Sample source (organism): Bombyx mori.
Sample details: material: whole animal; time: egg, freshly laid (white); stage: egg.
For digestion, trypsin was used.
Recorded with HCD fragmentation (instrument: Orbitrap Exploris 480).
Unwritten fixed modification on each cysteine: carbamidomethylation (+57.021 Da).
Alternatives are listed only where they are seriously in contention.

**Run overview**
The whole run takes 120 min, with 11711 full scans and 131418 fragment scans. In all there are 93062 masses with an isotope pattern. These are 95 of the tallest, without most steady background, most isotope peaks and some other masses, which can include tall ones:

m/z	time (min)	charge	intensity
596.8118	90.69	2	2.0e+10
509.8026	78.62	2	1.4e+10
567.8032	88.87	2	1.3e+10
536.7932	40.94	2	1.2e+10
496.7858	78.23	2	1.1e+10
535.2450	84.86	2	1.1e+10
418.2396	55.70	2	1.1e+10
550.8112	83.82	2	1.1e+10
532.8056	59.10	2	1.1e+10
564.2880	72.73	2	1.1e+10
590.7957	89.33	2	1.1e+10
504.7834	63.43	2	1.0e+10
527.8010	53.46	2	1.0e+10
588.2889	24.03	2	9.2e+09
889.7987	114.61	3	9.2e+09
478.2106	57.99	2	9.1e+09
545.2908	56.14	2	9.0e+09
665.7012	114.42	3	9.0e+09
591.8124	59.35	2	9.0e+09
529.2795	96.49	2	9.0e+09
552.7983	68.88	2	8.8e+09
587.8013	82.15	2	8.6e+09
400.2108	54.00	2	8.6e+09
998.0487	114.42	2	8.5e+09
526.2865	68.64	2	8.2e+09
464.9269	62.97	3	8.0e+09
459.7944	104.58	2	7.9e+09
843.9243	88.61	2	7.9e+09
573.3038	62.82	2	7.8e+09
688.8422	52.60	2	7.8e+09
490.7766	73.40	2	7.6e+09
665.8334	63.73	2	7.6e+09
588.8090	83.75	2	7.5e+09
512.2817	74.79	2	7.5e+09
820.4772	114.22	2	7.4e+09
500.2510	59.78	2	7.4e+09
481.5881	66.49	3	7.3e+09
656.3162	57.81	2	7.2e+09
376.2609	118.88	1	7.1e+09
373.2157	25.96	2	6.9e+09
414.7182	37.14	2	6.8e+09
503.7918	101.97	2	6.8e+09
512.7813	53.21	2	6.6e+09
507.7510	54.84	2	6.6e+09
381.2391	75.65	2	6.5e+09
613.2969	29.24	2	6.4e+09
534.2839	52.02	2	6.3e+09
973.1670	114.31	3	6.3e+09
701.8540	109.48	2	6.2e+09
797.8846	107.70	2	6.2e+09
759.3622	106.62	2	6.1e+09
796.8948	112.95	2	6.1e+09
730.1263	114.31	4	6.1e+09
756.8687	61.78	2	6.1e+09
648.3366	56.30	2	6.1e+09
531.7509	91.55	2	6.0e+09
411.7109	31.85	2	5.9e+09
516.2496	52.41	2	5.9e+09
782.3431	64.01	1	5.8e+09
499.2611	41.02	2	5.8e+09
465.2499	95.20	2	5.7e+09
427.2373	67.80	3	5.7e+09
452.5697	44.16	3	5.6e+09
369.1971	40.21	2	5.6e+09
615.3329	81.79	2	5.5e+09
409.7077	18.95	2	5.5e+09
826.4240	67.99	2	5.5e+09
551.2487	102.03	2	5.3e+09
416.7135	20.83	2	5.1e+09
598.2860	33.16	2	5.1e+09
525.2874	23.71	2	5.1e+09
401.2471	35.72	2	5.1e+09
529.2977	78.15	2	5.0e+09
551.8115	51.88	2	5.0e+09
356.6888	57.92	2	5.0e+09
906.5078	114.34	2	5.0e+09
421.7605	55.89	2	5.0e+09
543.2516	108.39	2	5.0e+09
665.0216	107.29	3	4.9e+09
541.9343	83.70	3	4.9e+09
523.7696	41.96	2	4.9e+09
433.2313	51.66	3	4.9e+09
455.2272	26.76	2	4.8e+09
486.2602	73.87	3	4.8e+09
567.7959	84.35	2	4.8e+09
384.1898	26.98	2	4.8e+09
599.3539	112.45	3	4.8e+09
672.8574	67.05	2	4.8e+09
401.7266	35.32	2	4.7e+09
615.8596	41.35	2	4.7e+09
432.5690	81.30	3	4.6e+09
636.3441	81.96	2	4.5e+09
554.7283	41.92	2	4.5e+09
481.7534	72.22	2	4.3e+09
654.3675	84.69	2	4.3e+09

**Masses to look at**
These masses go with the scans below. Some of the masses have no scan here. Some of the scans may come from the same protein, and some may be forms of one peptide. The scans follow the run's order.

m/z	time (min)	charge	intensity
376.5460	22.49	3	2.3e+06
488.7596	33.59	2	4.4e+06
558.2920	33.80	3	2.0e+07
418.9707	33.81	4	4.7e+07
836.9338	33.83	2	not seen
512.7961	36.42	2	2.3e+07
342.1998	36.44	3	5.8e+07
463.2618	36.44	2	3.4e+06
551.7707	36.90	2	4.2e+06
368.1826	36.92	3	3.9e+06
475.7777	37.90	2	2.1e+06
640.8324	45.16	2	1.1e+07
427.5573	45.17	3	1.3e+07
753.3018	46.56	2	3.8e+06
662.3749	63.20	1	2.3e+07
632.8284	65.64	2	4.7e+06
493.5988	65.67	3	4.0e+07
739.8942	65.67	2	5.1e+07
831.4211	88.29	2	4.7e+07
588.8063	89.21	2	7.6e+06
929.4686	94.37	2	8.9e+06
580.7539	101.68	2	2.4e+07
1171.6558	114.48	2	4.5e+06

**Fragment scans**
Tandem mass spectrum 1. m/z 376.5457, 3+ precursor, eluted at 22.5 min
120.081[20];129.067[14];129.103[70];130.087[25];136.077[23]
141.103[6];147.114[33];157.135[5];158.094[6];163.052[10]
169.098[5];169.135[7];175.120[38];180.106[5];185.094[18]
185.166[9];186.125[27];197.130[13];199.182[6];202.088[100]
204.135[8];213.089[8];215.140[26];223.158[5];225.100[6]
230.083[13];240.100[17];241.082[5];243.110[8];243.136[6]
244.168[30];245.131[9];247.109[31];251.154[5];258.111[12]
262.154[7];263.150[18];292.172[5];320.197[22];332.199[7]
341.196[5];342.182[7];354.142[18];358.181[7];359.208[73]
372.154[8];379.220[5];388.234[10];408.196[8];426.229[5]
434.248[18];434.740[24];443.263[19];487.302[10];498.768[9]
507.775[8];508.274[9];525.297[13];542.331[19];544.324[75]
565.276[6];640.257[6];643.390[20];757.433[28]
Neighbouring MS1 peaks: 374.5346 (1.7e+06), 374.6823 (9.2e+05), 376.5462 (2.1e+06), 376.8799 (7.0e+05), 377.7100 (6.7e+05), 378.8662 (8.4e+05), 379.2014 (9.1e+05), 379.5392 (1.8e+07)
Peptide call: LEQNVGKPSR
Reliability: 0.99
From: RRM domain-containing protein (A0A8R2DKP8)
Annotated peaks: 175.120 (y1), 262.154 (y2), 359.208 (y3), 180.106 (y3^2+), 487.302 (y4), 544.324 (y5), 643.390 (y6), 757.433 (y7), 379.220 (y7^2+), 507.775 (y9^2+), 243.136 (b2), 158.094 (y1-17), 245.131 (y2-17), 341.196 (y3-18), 342.182 (y3-17), 434.248 (y8-18^2+), 434.740 (y8-17^2+), 498.768 (y9-18^2+), 215.140 (a2), 354.142 (int EQN-18), 372.154 (int EQN), 508.274 (y9^2+ iso1)

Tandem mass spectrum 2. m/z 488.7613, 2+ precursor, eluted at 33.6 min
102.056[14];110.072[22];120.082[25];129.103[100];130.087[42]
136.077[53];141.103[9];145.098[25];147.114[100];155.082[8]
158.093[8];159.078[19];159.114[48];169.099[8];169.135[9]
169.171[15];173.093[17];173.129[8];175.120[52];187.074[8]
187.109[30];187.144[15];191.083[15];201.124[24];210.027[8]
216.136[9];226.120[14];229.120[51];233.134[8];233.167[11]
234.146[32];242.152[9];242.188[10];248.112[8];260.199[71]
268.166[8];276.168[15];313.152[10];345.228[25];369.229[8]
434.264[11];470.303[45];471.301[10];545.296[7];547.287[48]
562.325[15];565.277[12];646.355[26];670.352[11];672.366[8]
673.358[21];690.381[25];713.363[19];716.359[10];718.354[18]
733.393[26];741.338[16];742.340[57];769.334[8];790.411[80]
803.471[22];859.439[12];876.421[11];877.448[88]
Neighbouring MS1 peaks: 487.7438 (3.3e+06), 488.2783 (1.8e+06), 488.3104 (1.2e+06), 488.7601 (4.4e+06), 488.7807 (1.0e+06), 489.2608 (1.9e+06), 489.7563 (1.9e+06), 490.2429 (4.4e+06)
Peptide call: VSGSVSDAVR
Reliability: 0.99
From: Triosephosphate isomerase (Tpi, P82204)
Annotated peaks: 175.120 (y1), 345.228 (y3), 547.287 (y5), 646.355 (y6), 733.393 (y7), 790.411 (y8), 877.448 (y9), 187.109 (b2), 158.093 (y1-17), 716.359 (y7-17), 859.439 (y9-18), 169.099 (b2-18), 226.120 (b3-18), 313.152 (b4-18), 159.114 (a2), 216.136 (a3)

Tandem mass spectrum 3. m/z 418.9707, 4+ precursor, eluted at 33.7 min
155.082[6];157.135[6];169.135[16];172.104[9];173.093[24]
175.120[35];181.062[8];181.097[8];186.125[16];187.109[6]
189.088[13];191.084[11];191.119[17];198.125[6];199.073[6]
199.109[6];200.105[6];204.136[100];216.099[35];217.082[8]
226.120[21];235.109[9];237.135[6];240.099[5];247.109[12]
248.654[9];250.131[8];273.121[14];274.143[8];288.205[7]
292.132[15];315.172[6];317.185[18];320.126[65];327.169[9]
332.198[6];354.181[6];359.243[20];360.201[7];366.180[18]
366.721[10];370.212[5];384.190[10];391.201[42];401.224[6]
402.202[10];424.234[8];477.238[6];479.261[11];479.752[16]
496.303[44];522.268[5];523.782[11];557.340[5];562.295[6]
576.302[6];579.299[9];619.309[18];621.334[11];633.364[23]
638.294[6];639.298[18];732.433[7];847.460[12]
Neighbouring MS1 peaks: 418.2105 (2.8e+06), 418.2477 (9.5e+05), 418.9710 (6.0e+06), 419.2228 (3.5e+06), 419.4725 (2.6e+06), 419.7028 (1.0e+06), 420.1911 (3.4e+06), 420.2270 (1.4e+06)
Peptide call: TATPQQAQDVHHALR
Reliability: 0.98
From: Triosephosphate isomerase (Tpi, P82204)
Annotated peaks: 175.120 (y1), 288.205 (y2), 359.243 (y3), 496.303 (y4), 248.654 (y4^2+), 633.364 (y5), 317.185 (y5^2+), 732.433 (y6), 366.721 (y6^2+), 847.460 (y7), 424.234 (y7^2+), 523.782 (y9^2+), 173.093 (b2), 274.143 (b3), 479.261 (y8-18^2+), 479.752 (y8-17^2+), 579.299 (y10-17^2+), 155.082 (b2-18), 327.169 (int TPQ), 354.181 (int PQQ)

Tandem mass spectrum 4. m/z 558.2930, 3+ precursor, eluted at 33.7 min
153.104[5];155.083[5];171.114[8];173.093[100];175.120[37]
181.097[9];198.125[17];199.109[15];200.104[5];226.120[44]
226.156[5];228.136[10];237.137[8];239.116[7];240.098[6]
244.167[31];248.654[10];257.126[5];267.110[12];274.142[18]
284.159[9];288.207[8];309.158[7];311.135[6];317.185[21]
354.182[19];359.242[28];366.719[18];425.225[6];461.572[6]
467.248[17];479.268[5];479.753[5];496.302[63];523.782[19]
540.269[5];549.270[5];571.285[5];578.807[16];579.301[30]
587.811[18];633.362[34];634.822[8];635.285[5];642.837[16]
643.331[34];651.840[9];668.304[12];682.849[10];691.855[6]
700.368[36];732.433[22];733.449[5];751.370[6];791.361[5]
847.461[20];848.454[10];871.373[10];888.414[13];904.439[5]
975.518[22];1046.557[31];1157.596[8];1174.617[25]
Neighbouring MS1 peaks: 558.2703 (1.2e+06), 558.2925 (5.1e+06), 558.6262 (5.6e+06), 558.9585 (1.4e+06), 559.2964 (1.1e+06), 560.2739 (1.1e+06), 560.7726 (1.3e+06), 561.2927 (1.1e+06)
Same neutral mass as scan 3, at another charge and at about the same time. Shared peaks include that scan's y4, y4^2+, y5, y5^2+, y6, y6^2+, y7 and y9^2+.
Peptide call: TATPQQAQDVHHALR
Reliability: 0.99
From: Triosephosphate isomerase (Tpi, P82204)
Annotated peaks: 175.120 (y1), 288.207 (y2), 359.242 (y3), 496.302 (y4), 248.654 (y4^2+), 633.362 (y5), 317.185 (y5^2+), 732.433 (y6), 366.719 (y6^2+), 847.461 (y7), 975.518 (y8), 1046.557 (y9), 523.782 (y9^2+), 1174.617 (y10), 587.811 (y10^2+), 651.840 (y11^2+), 700.368 (y12^2+), 467.248 (y12^3+), 173.093 (b2), 274.142 (b3), 479.753 (y8-17^2+), 1157.596 (y10-17), 578.807 (y10-18^2+), 579.301 (y10-17^2+), 642.837 (y11-18^2+), 643.331 (y11-17^2+), 691.855 (y12-17^2+), 155.083 (b2-18), 171.114 (int TP-28), 181.097 (int TP-18), 198.125 (int PQ-28), 199.109 (int TP), 200.104 (int QA), 226.120 (int PQ), 237.137 (int VH), 257.126 (int QQ), 354.182 (int PQQ), 668.304 (int PQQAQD)

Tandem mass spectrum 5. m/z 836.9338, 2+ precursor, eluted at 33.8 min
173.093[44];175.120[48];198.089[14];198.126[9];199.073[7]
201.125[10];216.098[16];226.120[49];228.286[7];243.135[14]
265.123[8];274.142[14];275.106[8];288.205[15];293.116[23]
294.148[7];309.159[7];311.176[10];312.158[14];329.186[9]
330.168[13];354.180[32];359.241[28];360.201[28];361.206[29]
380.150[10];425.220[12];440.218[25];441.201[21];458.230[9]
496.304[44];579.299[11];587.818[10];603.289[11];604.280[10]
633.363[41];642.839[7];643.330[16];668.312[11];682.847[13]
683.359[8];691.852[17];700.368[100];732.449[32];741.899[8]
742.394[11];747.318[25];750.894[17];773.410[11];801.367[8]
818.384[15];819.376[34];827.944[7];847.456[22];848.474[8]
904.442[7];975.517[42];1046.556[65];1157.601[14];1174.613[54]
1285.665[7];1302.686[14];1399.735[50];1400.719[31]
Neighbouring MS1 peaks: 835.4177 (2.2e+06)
The same neutral mass as scan 3, at another charge and at about the same time. Recurring here: that scan's b2, b3, y1, y2, y3, y4, y5 and y7.
Peptide call: TATPQQAQDVHHALR
Reliability: 0.99
From: Triosephosphate isomerase (Tpi, P82204)
Annotated peaks: 175.120 (y1), 288.205 (y2), 359.241 (y3), 496.304 (y4), 633.363 (y5), 847.456 (y7), 975.517 (y8), 1046.556 (y9), 1174.613 (y10), 587.818 (y10^2+), 1302.686 (y11), 1399.735 (y12), 700.368 (y12^2+), 750.894 (y13^2+), 173.093 (b2), 274.142 (b3), 1157.601 (y10-17), 579.299 (y10-17^2+), 642.839 (y11-18^2+), 643.330 (y11-17^2+), 691.852 (y12-17^2+), 198.126 (int PQ-28), 226.120 (int PQ), 354.180 (int PQQ), 425.220 (int PQQA)

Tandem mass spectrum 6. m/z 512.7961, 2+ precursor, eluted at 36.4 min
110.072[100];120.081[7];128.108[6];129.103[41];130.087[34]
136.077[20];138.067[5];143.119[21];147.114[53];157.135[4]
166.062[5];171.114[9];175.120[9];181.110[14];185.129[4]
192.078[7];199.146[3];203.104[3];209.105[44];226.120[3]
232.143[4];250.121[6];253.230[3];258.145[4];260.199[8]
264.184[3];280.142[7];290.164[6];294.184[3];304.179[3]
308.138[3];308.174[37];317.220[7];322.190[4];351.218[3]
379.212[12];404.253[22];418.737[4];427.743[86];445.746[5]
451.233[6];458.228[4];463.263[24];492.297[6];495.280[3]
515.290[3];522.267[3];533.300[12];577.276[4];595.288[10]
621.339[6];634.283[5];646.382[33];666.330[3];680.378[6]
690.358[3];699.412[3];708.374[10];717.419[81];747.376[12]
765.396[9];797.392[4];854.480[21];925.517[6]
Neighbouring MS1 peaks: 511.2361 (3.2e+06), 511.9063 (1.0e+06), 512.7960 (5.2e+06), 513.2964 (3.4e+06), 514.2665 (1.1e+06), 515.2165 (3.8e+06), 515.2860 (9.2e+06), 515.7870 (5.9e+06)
Peptide call: VAHALESGLK
Reliability: 0.99
From: Triosephosphate isomerase (Tpi, P82204)
Annotated peaks: 147.114 (y1), 260.199 (y2), 317.220 (y3), 404.253 (y4), 533.300 (y5), 646.382 (y6), 717.419 (y7), 854.480 (y8), 427.743 (y8^2+), 925.517 (y9), 463.263 (y9^2+), 171.114 (b2), 308.174 (b3), 379.212 (b4), 492.297 (b5), 621.339 (b6), 708.374 (b7), 765.396 (b8), 129.103 (y1-18), 130.087 (y1-17), 515.290 (y5-18), 258.145 (y5-18^2+), 699.412 (y7-18), 418.737 (y8-18^2+), 290.164 (b3-18), 690.358 (b7-18), 143.119 (a2), 351.218 (a4), 680.378 (a7), 157.135 (int AL-28), 181.110 (int AH-28), 185.129 (int AL), 209.105 (int AH), 280.142 (int AHA), 322.190 (int HAL), 451.233 (int HALE), 110.072 (Imm-H)

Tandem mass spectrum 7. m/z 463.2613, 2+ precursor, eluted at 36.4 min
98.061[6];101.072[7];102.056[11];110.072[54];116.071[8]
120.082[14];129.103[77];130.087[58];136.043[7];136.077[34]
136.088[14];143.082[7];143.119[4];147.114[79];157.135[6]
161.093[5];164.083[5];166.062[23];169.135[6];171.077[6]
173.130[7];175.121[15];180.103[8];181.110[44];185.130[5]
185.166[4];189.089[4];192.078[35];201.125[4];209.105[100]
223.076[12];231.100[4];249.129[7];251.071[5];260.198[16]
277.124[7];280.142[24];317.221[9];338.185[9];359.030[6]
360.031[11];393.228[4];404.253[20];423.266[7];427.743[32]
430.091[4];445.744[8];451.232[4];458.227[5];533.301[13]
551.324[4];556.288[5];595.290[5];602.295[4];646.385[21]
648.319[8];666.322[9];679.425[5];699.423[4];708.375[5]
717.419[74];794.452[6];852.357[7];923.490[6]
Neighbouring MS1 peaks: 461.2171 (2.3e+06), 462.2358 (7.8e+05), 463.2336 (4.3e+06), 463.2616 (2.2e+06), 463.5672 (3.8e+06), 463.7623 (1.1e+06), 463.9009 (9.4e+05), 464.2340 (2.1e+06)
Against scan 6, the neutral mass is about 99.07 Da lighter. The two peak together, so the shorter may have broken off the longer in the ion source. Recurring here: scan 6's y1, y2, y3, y4, y5, y6, y7 and y8^2+. Moved by the same mass: that scan's b3 to 209.105 (b2 here), b4 to 280.142 (b3 here), b5 to 393.228 (b4 here), b8 to 666.322 (b7 here).
Peptide call: AHALESGLK
Reliability: 0.99
From: Triosephosphate isomerase (Tpi, P82204)
Annotated peaks: 147.114 (y1), 260.198 (y2), 317.221 (y3), 404.253 (y4), 533.301 (y5), 646.385 (y6), 717.419 (y7), 427.743 (y8^2+), 209.105 (b2), 280.142 (b3), 393.228 (b4), 666.322 (b7), 129.103 (y1-18), 130.087 (y1-17), 648.319 (b7-18), 181.110 (a2), 157.135 (int AL-28), 185.130 (int AL), 451.232 (int HALE), 102.056 (Imm-E), 110.072 (Imm-H)

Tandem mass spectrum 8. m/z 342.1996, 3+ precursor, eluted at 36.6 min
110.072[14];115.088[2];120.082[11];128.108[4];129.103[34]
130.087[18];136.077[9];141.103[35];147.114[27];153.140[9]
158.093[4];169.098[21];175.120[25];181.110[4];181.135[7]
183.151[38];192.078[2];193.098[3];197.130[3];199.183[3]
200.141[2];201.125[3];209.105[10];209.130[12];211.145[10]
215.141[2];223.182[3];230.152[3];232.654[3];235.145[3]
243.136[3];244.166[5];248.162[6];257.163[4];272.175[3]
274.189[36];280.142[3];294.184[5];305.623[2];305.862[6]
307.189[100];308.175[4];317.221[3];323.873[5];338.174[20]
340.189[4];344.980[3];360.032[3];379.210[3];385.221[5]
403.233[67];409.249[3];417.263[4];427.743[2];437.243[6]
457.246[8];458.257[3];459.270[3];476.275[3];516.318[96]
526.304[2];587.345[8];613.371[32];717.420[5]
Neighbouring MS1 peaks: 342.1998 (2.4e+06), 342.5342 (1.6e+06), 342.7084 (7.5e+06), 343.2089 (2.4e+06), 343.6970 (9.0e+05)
Same neutral mass as scan 6, at another charge and at about the same time. Shared peaks include scan 6's b3, b4, y1, y3, y7 and y8^2+.
Peptide call: VAHALESGLK
Reliability: 0.90
From: Triosephosphate isomerase (Tpi, P82204)
Annotated peaks: 147.114 (y1), 317.221 (y3), 717.420 (y7), 427.743 (y8^2+), 308.175 (b3), 379.210 (b4), 129.103 (y1-18), 130.087 (y1-17), 110.072 (Imm-H)

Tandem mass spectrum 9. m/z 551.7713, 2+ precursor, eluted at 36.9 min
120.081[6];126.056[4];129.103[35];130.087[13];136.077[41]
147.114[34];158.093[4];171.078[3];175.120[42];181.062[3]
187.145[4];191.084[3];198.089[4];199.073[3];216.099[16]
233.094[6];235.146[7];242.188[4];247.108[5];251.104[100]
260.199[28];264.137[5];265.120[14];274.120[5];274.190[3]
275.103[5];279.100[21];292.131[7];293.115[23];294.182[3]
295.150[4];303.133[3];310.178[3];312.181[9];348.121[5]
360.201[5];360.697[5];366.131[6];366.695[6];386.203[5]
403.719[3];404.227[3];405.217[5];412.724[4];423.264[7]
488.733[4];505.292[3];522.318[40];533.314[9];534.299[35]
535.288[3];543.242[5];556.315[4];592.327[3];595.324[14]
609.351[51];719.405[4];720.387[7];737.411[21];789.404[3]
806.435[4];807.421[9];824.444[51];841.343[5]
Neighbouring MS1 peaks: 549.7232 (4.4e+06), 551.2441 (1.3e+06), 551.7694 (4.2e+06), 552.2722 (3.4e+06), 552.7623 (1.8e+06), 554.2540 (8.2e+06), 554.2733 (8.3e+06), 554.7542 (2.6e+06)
Peptide call: DYSQSPLHR
Reliability: 0.99
From: RRM domain-containing protein (A0A8R2DKP8)
Annotated peaks: 175.120 (y1), 312.181 (y2), 522.318 (y4), 609.351 (y5), 737.411 (y6), 824.444 (y7), 412.724 (y7^2+), 279.100 (b2), 366.131 (b3), 158.093 (y1-17), 295.150 (y2-17), 505.292 (y4-17), 592.327 (y5-17), 719.405 (y6-18), 720.387 (y6-17), 360.201 (y6-18^2+), 360.697 (y6-17^2+), 806.435 (y7-18), 807.421 (y7-17), 403.719 (y7-18^2+), 348.121 (b3-18), 251.104 (a2), 198.089 (int SQ-18), 216.099 (int SQ), 303.133 (int SQS), 136.077 (Imm-Y)

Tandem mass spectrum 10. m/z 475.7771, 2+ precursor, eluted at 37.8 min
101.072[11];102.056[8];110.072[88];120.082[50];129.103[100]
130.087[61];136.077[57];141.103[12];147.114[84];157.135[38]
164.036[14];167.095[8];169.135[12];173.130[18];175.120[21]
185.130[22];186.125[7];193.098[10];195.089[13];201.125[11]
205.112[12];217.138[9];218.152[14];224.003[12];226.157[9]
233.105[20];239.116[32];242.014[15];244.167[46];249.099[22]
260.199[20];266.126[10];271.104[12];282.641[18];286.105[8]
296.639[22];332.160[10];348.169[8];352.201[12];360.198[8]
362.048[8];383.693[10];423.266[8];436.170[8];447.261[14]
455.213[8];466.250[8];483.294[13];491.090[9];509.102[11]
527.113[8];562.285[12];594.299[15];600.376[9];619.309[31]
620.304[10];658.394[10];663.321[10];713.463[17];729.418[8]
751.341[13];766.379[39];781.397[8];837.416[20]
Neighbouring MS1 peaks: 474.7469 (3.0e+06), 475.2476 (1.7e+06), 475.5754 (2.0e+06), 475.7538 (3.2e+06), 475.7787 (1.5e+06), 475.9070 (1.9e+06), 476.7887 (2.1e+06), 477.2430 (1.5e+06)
Peptide call: HQTVQLPK
Reliability: 0.99
From: RRM domain-containing protein (A0A8R2DKP8)
Annotated peaks: 147.114 (y1), 244.167 (y2), 266.126 (b2), 466.250 (b4), 594.299 (b5), 129.103 (y1-18), 130.087 (y1-17), 226.157 (y2-18), 249.099 (b2-17), 101.072 (Imm-Q), 110.072 (Imm-H)

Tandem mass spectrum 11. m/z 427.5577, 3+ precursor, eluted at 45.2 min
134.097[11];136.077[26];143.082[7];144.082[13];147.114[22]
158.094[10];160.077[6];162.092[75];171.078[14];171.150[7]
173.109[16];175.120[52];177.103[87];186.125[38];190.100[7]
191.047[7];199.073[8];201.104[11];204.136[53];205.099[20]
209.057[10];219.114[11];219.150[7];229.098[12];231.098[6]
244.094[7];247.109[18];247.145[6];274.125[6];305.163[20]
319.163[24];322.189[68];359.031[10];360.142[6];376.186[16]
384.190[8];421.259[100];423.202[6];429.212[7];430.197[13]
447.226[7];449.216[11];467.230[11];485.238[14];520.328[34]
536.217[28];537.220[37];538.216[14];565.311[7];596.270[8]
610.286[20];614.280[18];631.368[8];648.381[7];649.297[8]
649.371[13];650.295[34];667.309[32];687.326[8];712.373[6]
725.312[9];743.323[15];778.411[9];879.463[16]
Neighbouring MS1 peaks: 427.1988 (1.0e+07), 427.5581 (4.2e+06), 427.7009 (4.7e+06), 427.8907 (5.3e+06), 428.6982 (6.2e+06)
Peptide call: ESGKTEEVVFR
Reliability: 0.99
From: Triosephosphate isomerase (Tpi, P82204)
Annotated peaks: 175.120 (y1), 322.189 (y2), 421.259 (y3), 520.328 (y4), 649.371 (y5), 778.411 (y6), 879.463 (y7), 158.094 (y1-17), 305.163 (y2-17), 199.073 (b2-18), 384.190 (b4-18), 485.238 (b5-18), 614.280 (b6-18), 743.323 (b7-18), 360.142 (int TEE)
Probably mixed in: GFLCGDGK (2+), giving 147.114 (y1), 204.136 (y2), 205.099 (b2), 319.163 (y3), 376.186 (y4), 536.217 (y5), 649.297 (y6)

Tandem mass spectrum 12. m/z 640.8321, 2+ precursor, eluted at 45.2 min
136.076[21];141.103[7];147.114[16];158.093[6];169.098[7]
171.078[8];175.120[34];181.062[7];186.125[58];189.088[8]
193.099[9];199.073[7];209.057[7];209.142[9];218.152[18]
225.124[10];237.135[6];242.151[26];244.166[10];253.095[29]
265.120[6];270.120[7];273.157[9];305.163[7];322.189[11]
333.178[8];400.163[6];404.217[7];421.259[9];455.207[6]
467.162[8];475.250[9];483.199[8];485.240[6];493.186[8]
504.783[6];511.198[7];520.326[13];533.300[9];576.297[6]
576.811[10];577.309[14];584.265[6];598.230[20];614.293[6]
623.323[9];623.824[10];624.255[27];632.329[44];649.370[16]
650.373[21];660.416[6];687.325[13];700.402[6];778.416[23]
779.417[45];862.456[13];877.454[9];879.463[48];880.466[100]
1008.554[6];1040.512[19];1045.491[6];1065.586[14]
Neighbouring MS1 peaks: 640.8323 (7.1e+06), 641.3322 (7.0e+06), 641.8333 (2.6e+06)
The same neutral mass as scan 11, in a different charge state and at about the same time. The peaks in common include that scan's y1, y2, y3, y4, y5, y6 and y7.
Peptide call: ESGKTEEVVFR
Reliability: 0.99
From: Triosephosphate isomerase (Tpi, P82204)
Annotated peaks: 175.120 (y1), 322.189 (y2), 421.259 (y3), 520.326 (y4), 649.370 (y5), 778.416 (y6), 879.463 (y7), 158.093 (y1-17), 305.163 (y2-17), 199.073 (b2-18), 485.240 (b5-18), 189.088 (a2), 273.157 (int SGK)

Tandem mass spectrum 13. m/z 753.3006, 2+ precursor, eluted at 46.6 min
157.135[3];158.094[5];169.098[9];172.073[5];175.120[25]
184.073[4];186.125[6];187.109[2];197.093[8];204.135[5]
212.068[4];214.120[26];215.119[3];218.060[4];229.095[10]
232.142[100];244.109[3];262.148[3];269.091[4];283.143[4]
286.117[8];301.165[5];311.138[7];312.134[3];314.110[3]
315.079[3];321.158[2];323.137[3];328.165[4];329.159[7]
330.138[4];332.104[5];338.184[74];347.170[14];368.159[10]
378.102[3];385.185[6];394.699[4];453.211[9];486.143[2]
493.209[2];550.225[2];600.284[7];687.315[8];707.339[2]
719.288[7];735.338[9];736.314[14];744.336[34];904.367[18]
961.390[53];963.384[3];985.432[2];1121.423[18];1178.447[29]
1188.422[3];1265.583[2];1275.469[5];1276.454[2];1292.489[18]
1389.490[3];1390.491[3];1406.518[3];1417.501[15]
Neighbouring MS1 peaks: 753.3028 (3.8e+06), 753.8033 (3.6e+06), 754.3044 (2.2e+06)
Peptide call: VNNGCGCGSFDYR
Reliability: 0.99
From: Chorion early B (A0A8R2M1A7)
Annotated peaks: 175.120 (y1), 338.184 (y2), 453.211 (y3), 600.284 (y4), 687.315 (y5), 744.336 (y6), 904.367 (y7), 961.390 (y8), 1121.423 (y9), 1178.447 (y10), 1292.489 (y11), 1406.518 (y12), 214.120 (b2), 328.165 (b3), 385.185 (b4), 158.094 (y1-17), 321.158 (y2-17), 1275.469 (y11-17), 197.093 (b2-17), 311.138 (b3-17), 368.159 (b4-17), 186.125 (a2), 172.073 (int NG), 218.060 (int GC), 229.095 (int NN), 286.117 (int NNG), 332.104 (int NGC)

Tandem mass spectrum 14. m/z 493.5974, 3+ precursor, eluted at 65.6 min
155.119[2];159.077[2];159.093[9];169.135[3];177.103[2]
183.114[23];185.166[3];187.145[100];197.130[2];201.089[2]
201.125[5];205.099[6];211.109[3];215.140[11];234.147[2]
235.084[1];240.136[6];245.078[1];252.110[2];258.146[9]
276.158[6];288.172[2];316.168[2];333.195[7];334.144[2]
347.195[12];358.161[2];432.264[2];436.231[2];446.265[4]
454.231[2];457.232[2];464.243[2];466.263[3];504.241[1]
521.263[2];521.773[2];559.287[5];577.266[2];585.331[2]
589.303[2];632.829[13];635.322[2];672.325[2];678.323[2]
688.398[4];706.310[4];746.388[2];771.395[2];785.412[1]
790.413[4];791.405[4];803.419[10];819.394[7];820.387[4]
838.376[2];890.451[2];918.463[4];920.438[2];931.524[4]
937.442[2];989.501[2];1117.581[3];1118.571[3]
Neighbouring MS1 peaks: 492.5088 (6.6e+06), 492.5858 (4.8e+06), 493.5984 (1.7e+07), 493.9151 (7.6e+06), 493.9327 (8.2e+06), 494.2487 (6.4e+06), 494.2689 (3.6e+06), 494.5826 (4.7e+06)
Peptide call: TIFGEKDELVAEK
Reliability: 0.99
From: Triosephosphate isomerase (Tpi, P82204)
Annotated peaks: 276.158 (y2), 347.195 (y3), 446.265 (y4), 688.398 (y6), 803.419 (y7), 931.524 (y8), 466.263 (y8^2+), 1117.581 (y10), 559.287 (y10^2+), 632.829 (y11^2+), 215.140 (b2), 791.405 (b7), 920.438 (b8), 258.146 (y2-18), 785.412 (y7-18), 521.773 (y9-18^2+), 197.130 (b2-18), 187.145 (a2), 177.103 (int FG-28), 201.089 (int AE), 205.099 (int FG), 245.078 (int DE), 334.144 (int FGE), 358.161 (int DEL), 457.232 (int DELV)

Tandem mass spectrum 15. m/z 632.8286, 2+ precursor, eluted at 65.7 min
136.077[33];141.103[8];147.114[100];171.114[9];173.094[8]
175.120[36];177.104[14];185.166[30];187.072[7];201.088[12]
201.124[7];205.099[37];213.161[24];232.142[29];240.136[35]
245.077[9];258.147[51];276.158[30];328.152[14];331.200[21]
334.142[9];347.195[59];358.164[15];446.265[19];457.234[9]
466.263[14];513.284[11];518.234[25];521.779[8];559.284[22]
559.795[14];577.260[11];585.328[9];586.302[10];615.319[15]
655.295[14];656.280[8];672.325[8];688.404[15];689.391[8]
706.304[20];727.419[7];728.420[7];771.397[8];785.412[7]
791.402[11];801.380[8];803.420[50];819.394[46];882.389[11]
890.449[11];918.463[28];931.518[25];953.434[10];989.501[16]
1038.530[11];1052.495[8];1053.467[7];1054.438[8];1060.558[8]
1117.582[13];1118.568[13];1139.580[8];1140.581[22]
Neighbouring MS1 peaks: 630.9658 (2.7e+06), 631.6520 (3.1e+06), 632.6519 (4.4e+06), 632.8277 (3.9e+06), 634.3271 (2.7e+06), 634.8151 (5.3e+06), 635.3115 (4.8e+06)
Against scan 14, this peptide measures about 214.13 Da lighter. The two peak together, so the shorter may have broken off the longer in the ion source. The peaks in common include scan 14's y2, y3, y4, y7, y8, y8^2+ and y10. Moved by the same mass: scan 14's b8 to 706.304 (b6 here).
Peptide call: FGEKDELVAEK
Reliability: 0.99
From: Triosephosphate isomerase (Tpi, P82204)
Annotated peaks: 147.114 (y1), 276.158 (y2), 347.195 (y3), 446.265 (y4), 803.420 (y7), 931.518 (y8), 466.263 (y8^2+), 1060.558 (y9), 1117.582 (y10), 205.099 (b2), 334.142 (b3), 577.260 (b5), 706.304 (b6), 819.394 (b7), 918.463 (b8), 989.501 (b9), 258.147 (y2-18), 785.412 (y7-18), 521.779 (y9-18^2+), 801.380 (b7-18), 177.104 (a2), 791.402 (a7), 171.114 (int VA), 173.094 (int AE-28), 185.166 (int LV-28), 187.072 (int GE), 201.088 (int AE), 213.161 (int LV), 245.077 (int DE), 358.164 (int DEL), 457.234 (int DELV)

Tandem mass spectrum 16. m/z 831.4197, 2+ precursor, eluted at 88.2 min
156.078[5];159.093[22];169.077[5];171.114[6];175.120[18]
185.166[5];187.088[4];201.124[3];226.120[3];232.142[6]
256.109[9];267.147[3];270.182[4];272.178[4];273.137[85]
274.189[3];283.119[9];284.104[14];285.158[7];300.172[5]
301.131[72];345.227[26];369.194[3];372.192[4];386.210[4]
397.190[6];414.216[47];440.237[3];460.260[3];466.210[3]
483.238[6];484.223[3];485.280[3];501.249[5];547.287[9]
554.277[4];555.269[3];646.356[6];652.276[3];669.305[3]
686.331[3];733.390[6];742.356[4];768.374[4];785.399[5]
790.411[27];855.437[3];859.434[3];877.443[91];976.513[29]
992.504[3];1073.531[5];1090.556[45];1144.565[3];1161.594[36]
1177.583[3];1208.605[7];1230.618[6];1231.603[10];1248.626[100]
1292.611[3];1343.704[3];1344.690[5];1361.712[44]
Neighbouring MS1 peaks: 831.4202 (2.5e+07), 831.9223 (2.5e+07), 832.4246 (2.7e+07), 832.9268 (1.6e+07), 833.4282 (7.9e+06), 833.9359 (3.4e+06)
Relative to scan 2, the neutral mass is about 685.32 Da heavier. Recurring here: scan 2's y1, y3, y5, y6, y7, y8 and y9.
Peptide call: NWLSANVSGSVSDAVR
Reliability: 0.99
From: Triosephosphate isomerase (Tpi, P82204)
Annotated peaks: 175.120 (y1), 274.189 (y2), 345.227 (y3), 547.287 (y5), 646.356 (y6), 733.390 (y7), 790.411 (y8), 877.443 (y9), 976.513 (y10), 1090.556 (y11), 1161.594 (y12), 1248.626 (y13), 1361.712 (y14), 301.131 (b2), 414.216 (b3), 501.249 (b4), 686.331 (b6), 785.399 (b7), 859.434 (y9-18), 1073.531 (y11-17), 1144.565 (y12-17), 1230.618 (y13-18), 1231.603 (y13-17), 1343.704 (y14-18), 1344.690 (y14-17), 283.119 (b2-18), 284.104 (b2-17), 397.190 (b3-17), 483.238 (b4-18), 484.223 (b4-17), 554.277 (b5-18), 669.305 (b6-17), 768.374 (b7-17), 273.137 (a2), 171.114 (int AV), 201.124 (int LS), 272.178 (int WL-28), 285.158 (int ANV), 300.172 (int WL), 372.192 (int SANV), 159.093 (Imm-W)

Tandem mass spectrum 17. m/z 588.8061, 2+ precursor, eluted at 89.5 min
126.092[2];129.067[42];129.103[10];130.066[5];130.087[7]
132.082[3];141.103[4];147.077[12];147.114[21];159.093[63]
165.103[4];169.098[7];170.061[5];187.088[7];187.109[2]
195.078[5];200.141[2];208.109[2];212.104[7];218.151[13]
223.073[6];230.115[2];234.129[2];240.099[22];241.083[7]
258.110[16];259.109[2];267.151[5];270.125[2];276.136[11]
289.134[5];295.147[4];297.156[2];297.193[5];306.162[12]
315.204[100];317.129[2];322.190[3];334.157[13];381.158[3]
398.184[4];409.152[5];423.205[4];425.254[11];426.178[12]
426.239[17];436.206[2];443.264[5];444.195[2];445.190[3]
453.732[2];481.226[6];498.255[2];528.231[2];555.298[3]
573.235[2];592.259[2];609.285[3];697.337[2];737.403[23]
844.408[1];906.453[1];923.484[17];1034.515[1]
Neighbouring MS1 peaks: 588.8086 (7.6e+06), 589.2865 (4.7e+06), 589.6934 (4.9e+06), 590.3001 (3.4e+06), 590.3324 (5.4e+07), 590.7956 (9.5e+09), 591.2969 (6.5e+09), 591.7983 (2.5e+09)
Peptide call: no reliable match

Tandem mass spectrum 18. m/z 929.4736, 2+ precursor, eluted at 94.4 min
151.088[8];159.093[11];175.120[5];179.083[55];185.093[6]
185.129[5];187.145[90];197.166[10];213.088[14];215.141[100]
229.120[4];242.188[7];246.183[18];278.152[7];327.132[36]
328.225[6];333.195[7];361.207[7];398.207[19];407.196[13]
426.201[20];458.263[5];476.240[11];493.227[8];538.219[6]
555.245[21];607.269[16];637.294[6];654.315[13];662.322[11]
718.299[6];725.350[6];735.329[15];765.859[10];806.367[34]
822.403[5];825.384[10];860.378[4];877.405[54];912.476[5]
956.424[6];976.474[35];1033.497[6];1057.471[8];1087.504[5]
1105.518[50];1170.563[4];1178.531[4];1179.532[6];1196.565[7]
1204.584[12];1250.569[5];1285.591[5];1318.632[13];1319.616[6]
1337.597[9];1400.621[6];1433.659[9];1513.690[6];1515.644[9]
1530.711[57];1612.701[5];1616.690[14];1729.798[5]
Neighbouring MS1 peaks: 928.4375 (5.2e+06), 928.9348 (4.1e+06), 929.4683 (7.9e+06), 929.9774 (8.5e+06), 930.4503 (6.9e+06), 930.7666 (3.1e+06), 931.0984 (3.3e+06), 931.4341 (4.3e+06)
Peptide call: TIIPDNVEVAAQNCWK
Reliability: 0.90
From: Triosephosphate isomerase (Tpi, P82204)
Annotated peaks: 333.195 (y2), 493.227 (y3), 607.269 (y4), 735.329 (y5), 806.367 (y6), 877.405 (y7), 976.474 (y8), 1105.518 (y9), 1204.584 (y10), 1318.632 (y11), 1433.659 (y12), 1530.711 (y13), 765.859 (y13^2+), 822.403 (y14^2+), 215.141 (b2), 328.225 (b3), 718.299 (y5-17), 860.378 (y7-17), 1087.504 (y9-18), 1513.690 (y13-17), 187.145 (a2), 185.093 (int PD-28), 213.088 (int PD), 229.120 (int VE), 327.132 (int PDN), 426.201 (int PDNV), 555.245 (int PDNVE), 654.315 (int PDNVEV), 159.093 (Imm-W)
Probably mixed in: KITDDDLTMYWDDVK (2+), giving 242.188 (b2), 246.183 (y2), 458.263 (b4), 476.240 (y4), 662.322 (y5), 825.384 (y6), 956.424 (y7), 1033.497 (b9), 1057.471 (y8), 1170.563 (y9), 1196.565 (b10), 1285.591 (y10), 1400.621 (y11), 1515.644 (y12), 1612.701 (b13), 1616.690 (y13)

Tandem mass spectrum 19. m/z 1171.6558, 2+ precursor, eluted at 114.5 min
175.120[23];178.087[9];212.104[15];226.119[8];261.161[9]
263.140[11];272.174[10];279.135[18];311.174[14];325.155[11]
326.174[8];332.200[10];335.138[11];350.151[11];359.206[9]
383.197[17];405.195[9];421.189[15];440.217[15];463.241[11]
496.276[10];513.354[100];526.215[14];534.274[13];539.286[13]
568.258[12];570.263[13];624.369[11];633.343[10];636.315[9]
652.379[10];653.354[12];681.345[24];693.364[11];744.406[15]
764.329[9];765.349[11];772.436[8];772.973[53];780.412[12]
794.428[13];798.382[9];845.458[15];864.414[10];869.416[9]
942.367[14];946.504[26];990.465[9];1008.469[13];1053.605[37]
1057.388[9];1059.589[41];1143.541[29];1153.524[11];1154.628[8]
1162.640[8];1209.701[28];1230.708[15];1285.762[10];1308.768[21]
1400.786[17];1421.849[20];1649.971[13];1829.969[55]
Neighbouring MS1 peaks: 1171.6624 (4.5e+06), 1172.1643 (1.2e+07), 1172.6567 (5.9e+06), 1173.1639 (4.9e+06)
Peptide call: GPLDPNVEVIVGVPAIYLSYVK
Reliability: 0.90
From: Triosephosphate isomerase (Tpi, P82204)
Annotated peaks: 496.276 (y4), 772.436 (y6), 1053.605 (y9), 1209.701 (y11), 1308.768 (y12), 1421.849 (y13), 1649.971 (y15), 383.197 (b4), 693.364 (b7), 311.174 (int PNV), 326.174 (int PLD), 440.217 (int LDPN), 539.286 (int PNVEV)

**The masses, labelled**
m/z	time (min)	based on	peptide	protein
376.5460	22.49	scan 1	LEQNVGKPSR	RRM domain-containing protein (A0A8R2DKP8)
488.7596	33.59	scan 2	VSGSVSDAVR	Tpi
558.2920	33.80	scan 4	TATPQQAQDVHHALR	Tpi
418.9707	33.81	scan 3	TATPQQAQDVHHALR	Tpi
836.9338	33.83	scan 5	TATPQQAQDVHHALR	Tpi
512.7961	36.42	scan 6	VAHALESGLK	Tpi
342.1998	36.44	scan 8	VAHALESGLK	Tpi
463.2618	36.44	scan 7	AHALESGLK	Tpi
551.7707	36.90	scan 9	DYSQSPLHR	RRM domain-containing protein (A0A8R2DKP8)
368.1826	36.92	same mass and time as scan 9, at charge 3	DYSQSPLHR	RRM domain-containing protein (A0A8R2DKP8)
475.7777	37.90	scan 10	HQTVQLPK	RRM domain-containing protein (A0A8R2DKP8)
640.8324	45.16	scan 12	ESGKTEEVVFR	Tpi
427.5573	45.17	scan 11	ESGKTEEVVFR	Tpi
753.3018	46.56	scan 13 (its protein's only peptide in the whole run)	VNNGCGCGSFDYR	Chorion early B (A0A8R2M1A7) (rests on one peptide)
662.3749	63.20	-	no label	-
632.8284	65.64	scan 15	FGEKDELVAEK	Tpi
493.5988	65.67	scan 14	TIFGEKDELVAEK	Tpi
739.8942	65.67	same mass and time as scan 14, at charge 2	TIFGEKDELVAEK	Tpi
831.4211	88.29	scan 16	NWLSANVSGSVSDAVR	Tpi
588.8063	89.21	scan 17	no label	-
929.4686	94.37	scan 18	TIIPDNVEVAAQNCWK	Tpi
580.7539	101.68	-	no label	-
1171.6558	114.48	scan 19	GPLDPNVEVIVGVPAIYLSYVK	Tpi

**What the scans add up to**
- Scans 1, 9 and 10: 3 peptides of RRM domain-containing protein (A0A8R2DKP8). These scans cover residues 67-76, 447-454 and 465-473 of its 567 residues.
- Scans 2, 3, 4, 5, 6, 7, 8, 11, 12, 14, 15, 16, 18 and 19: 10 peptides of Triosephosphate isomerase (Tpi, P82204). These scans cover residues 30-67, 99-121, 134-144 and 175-205 of its 248 residues.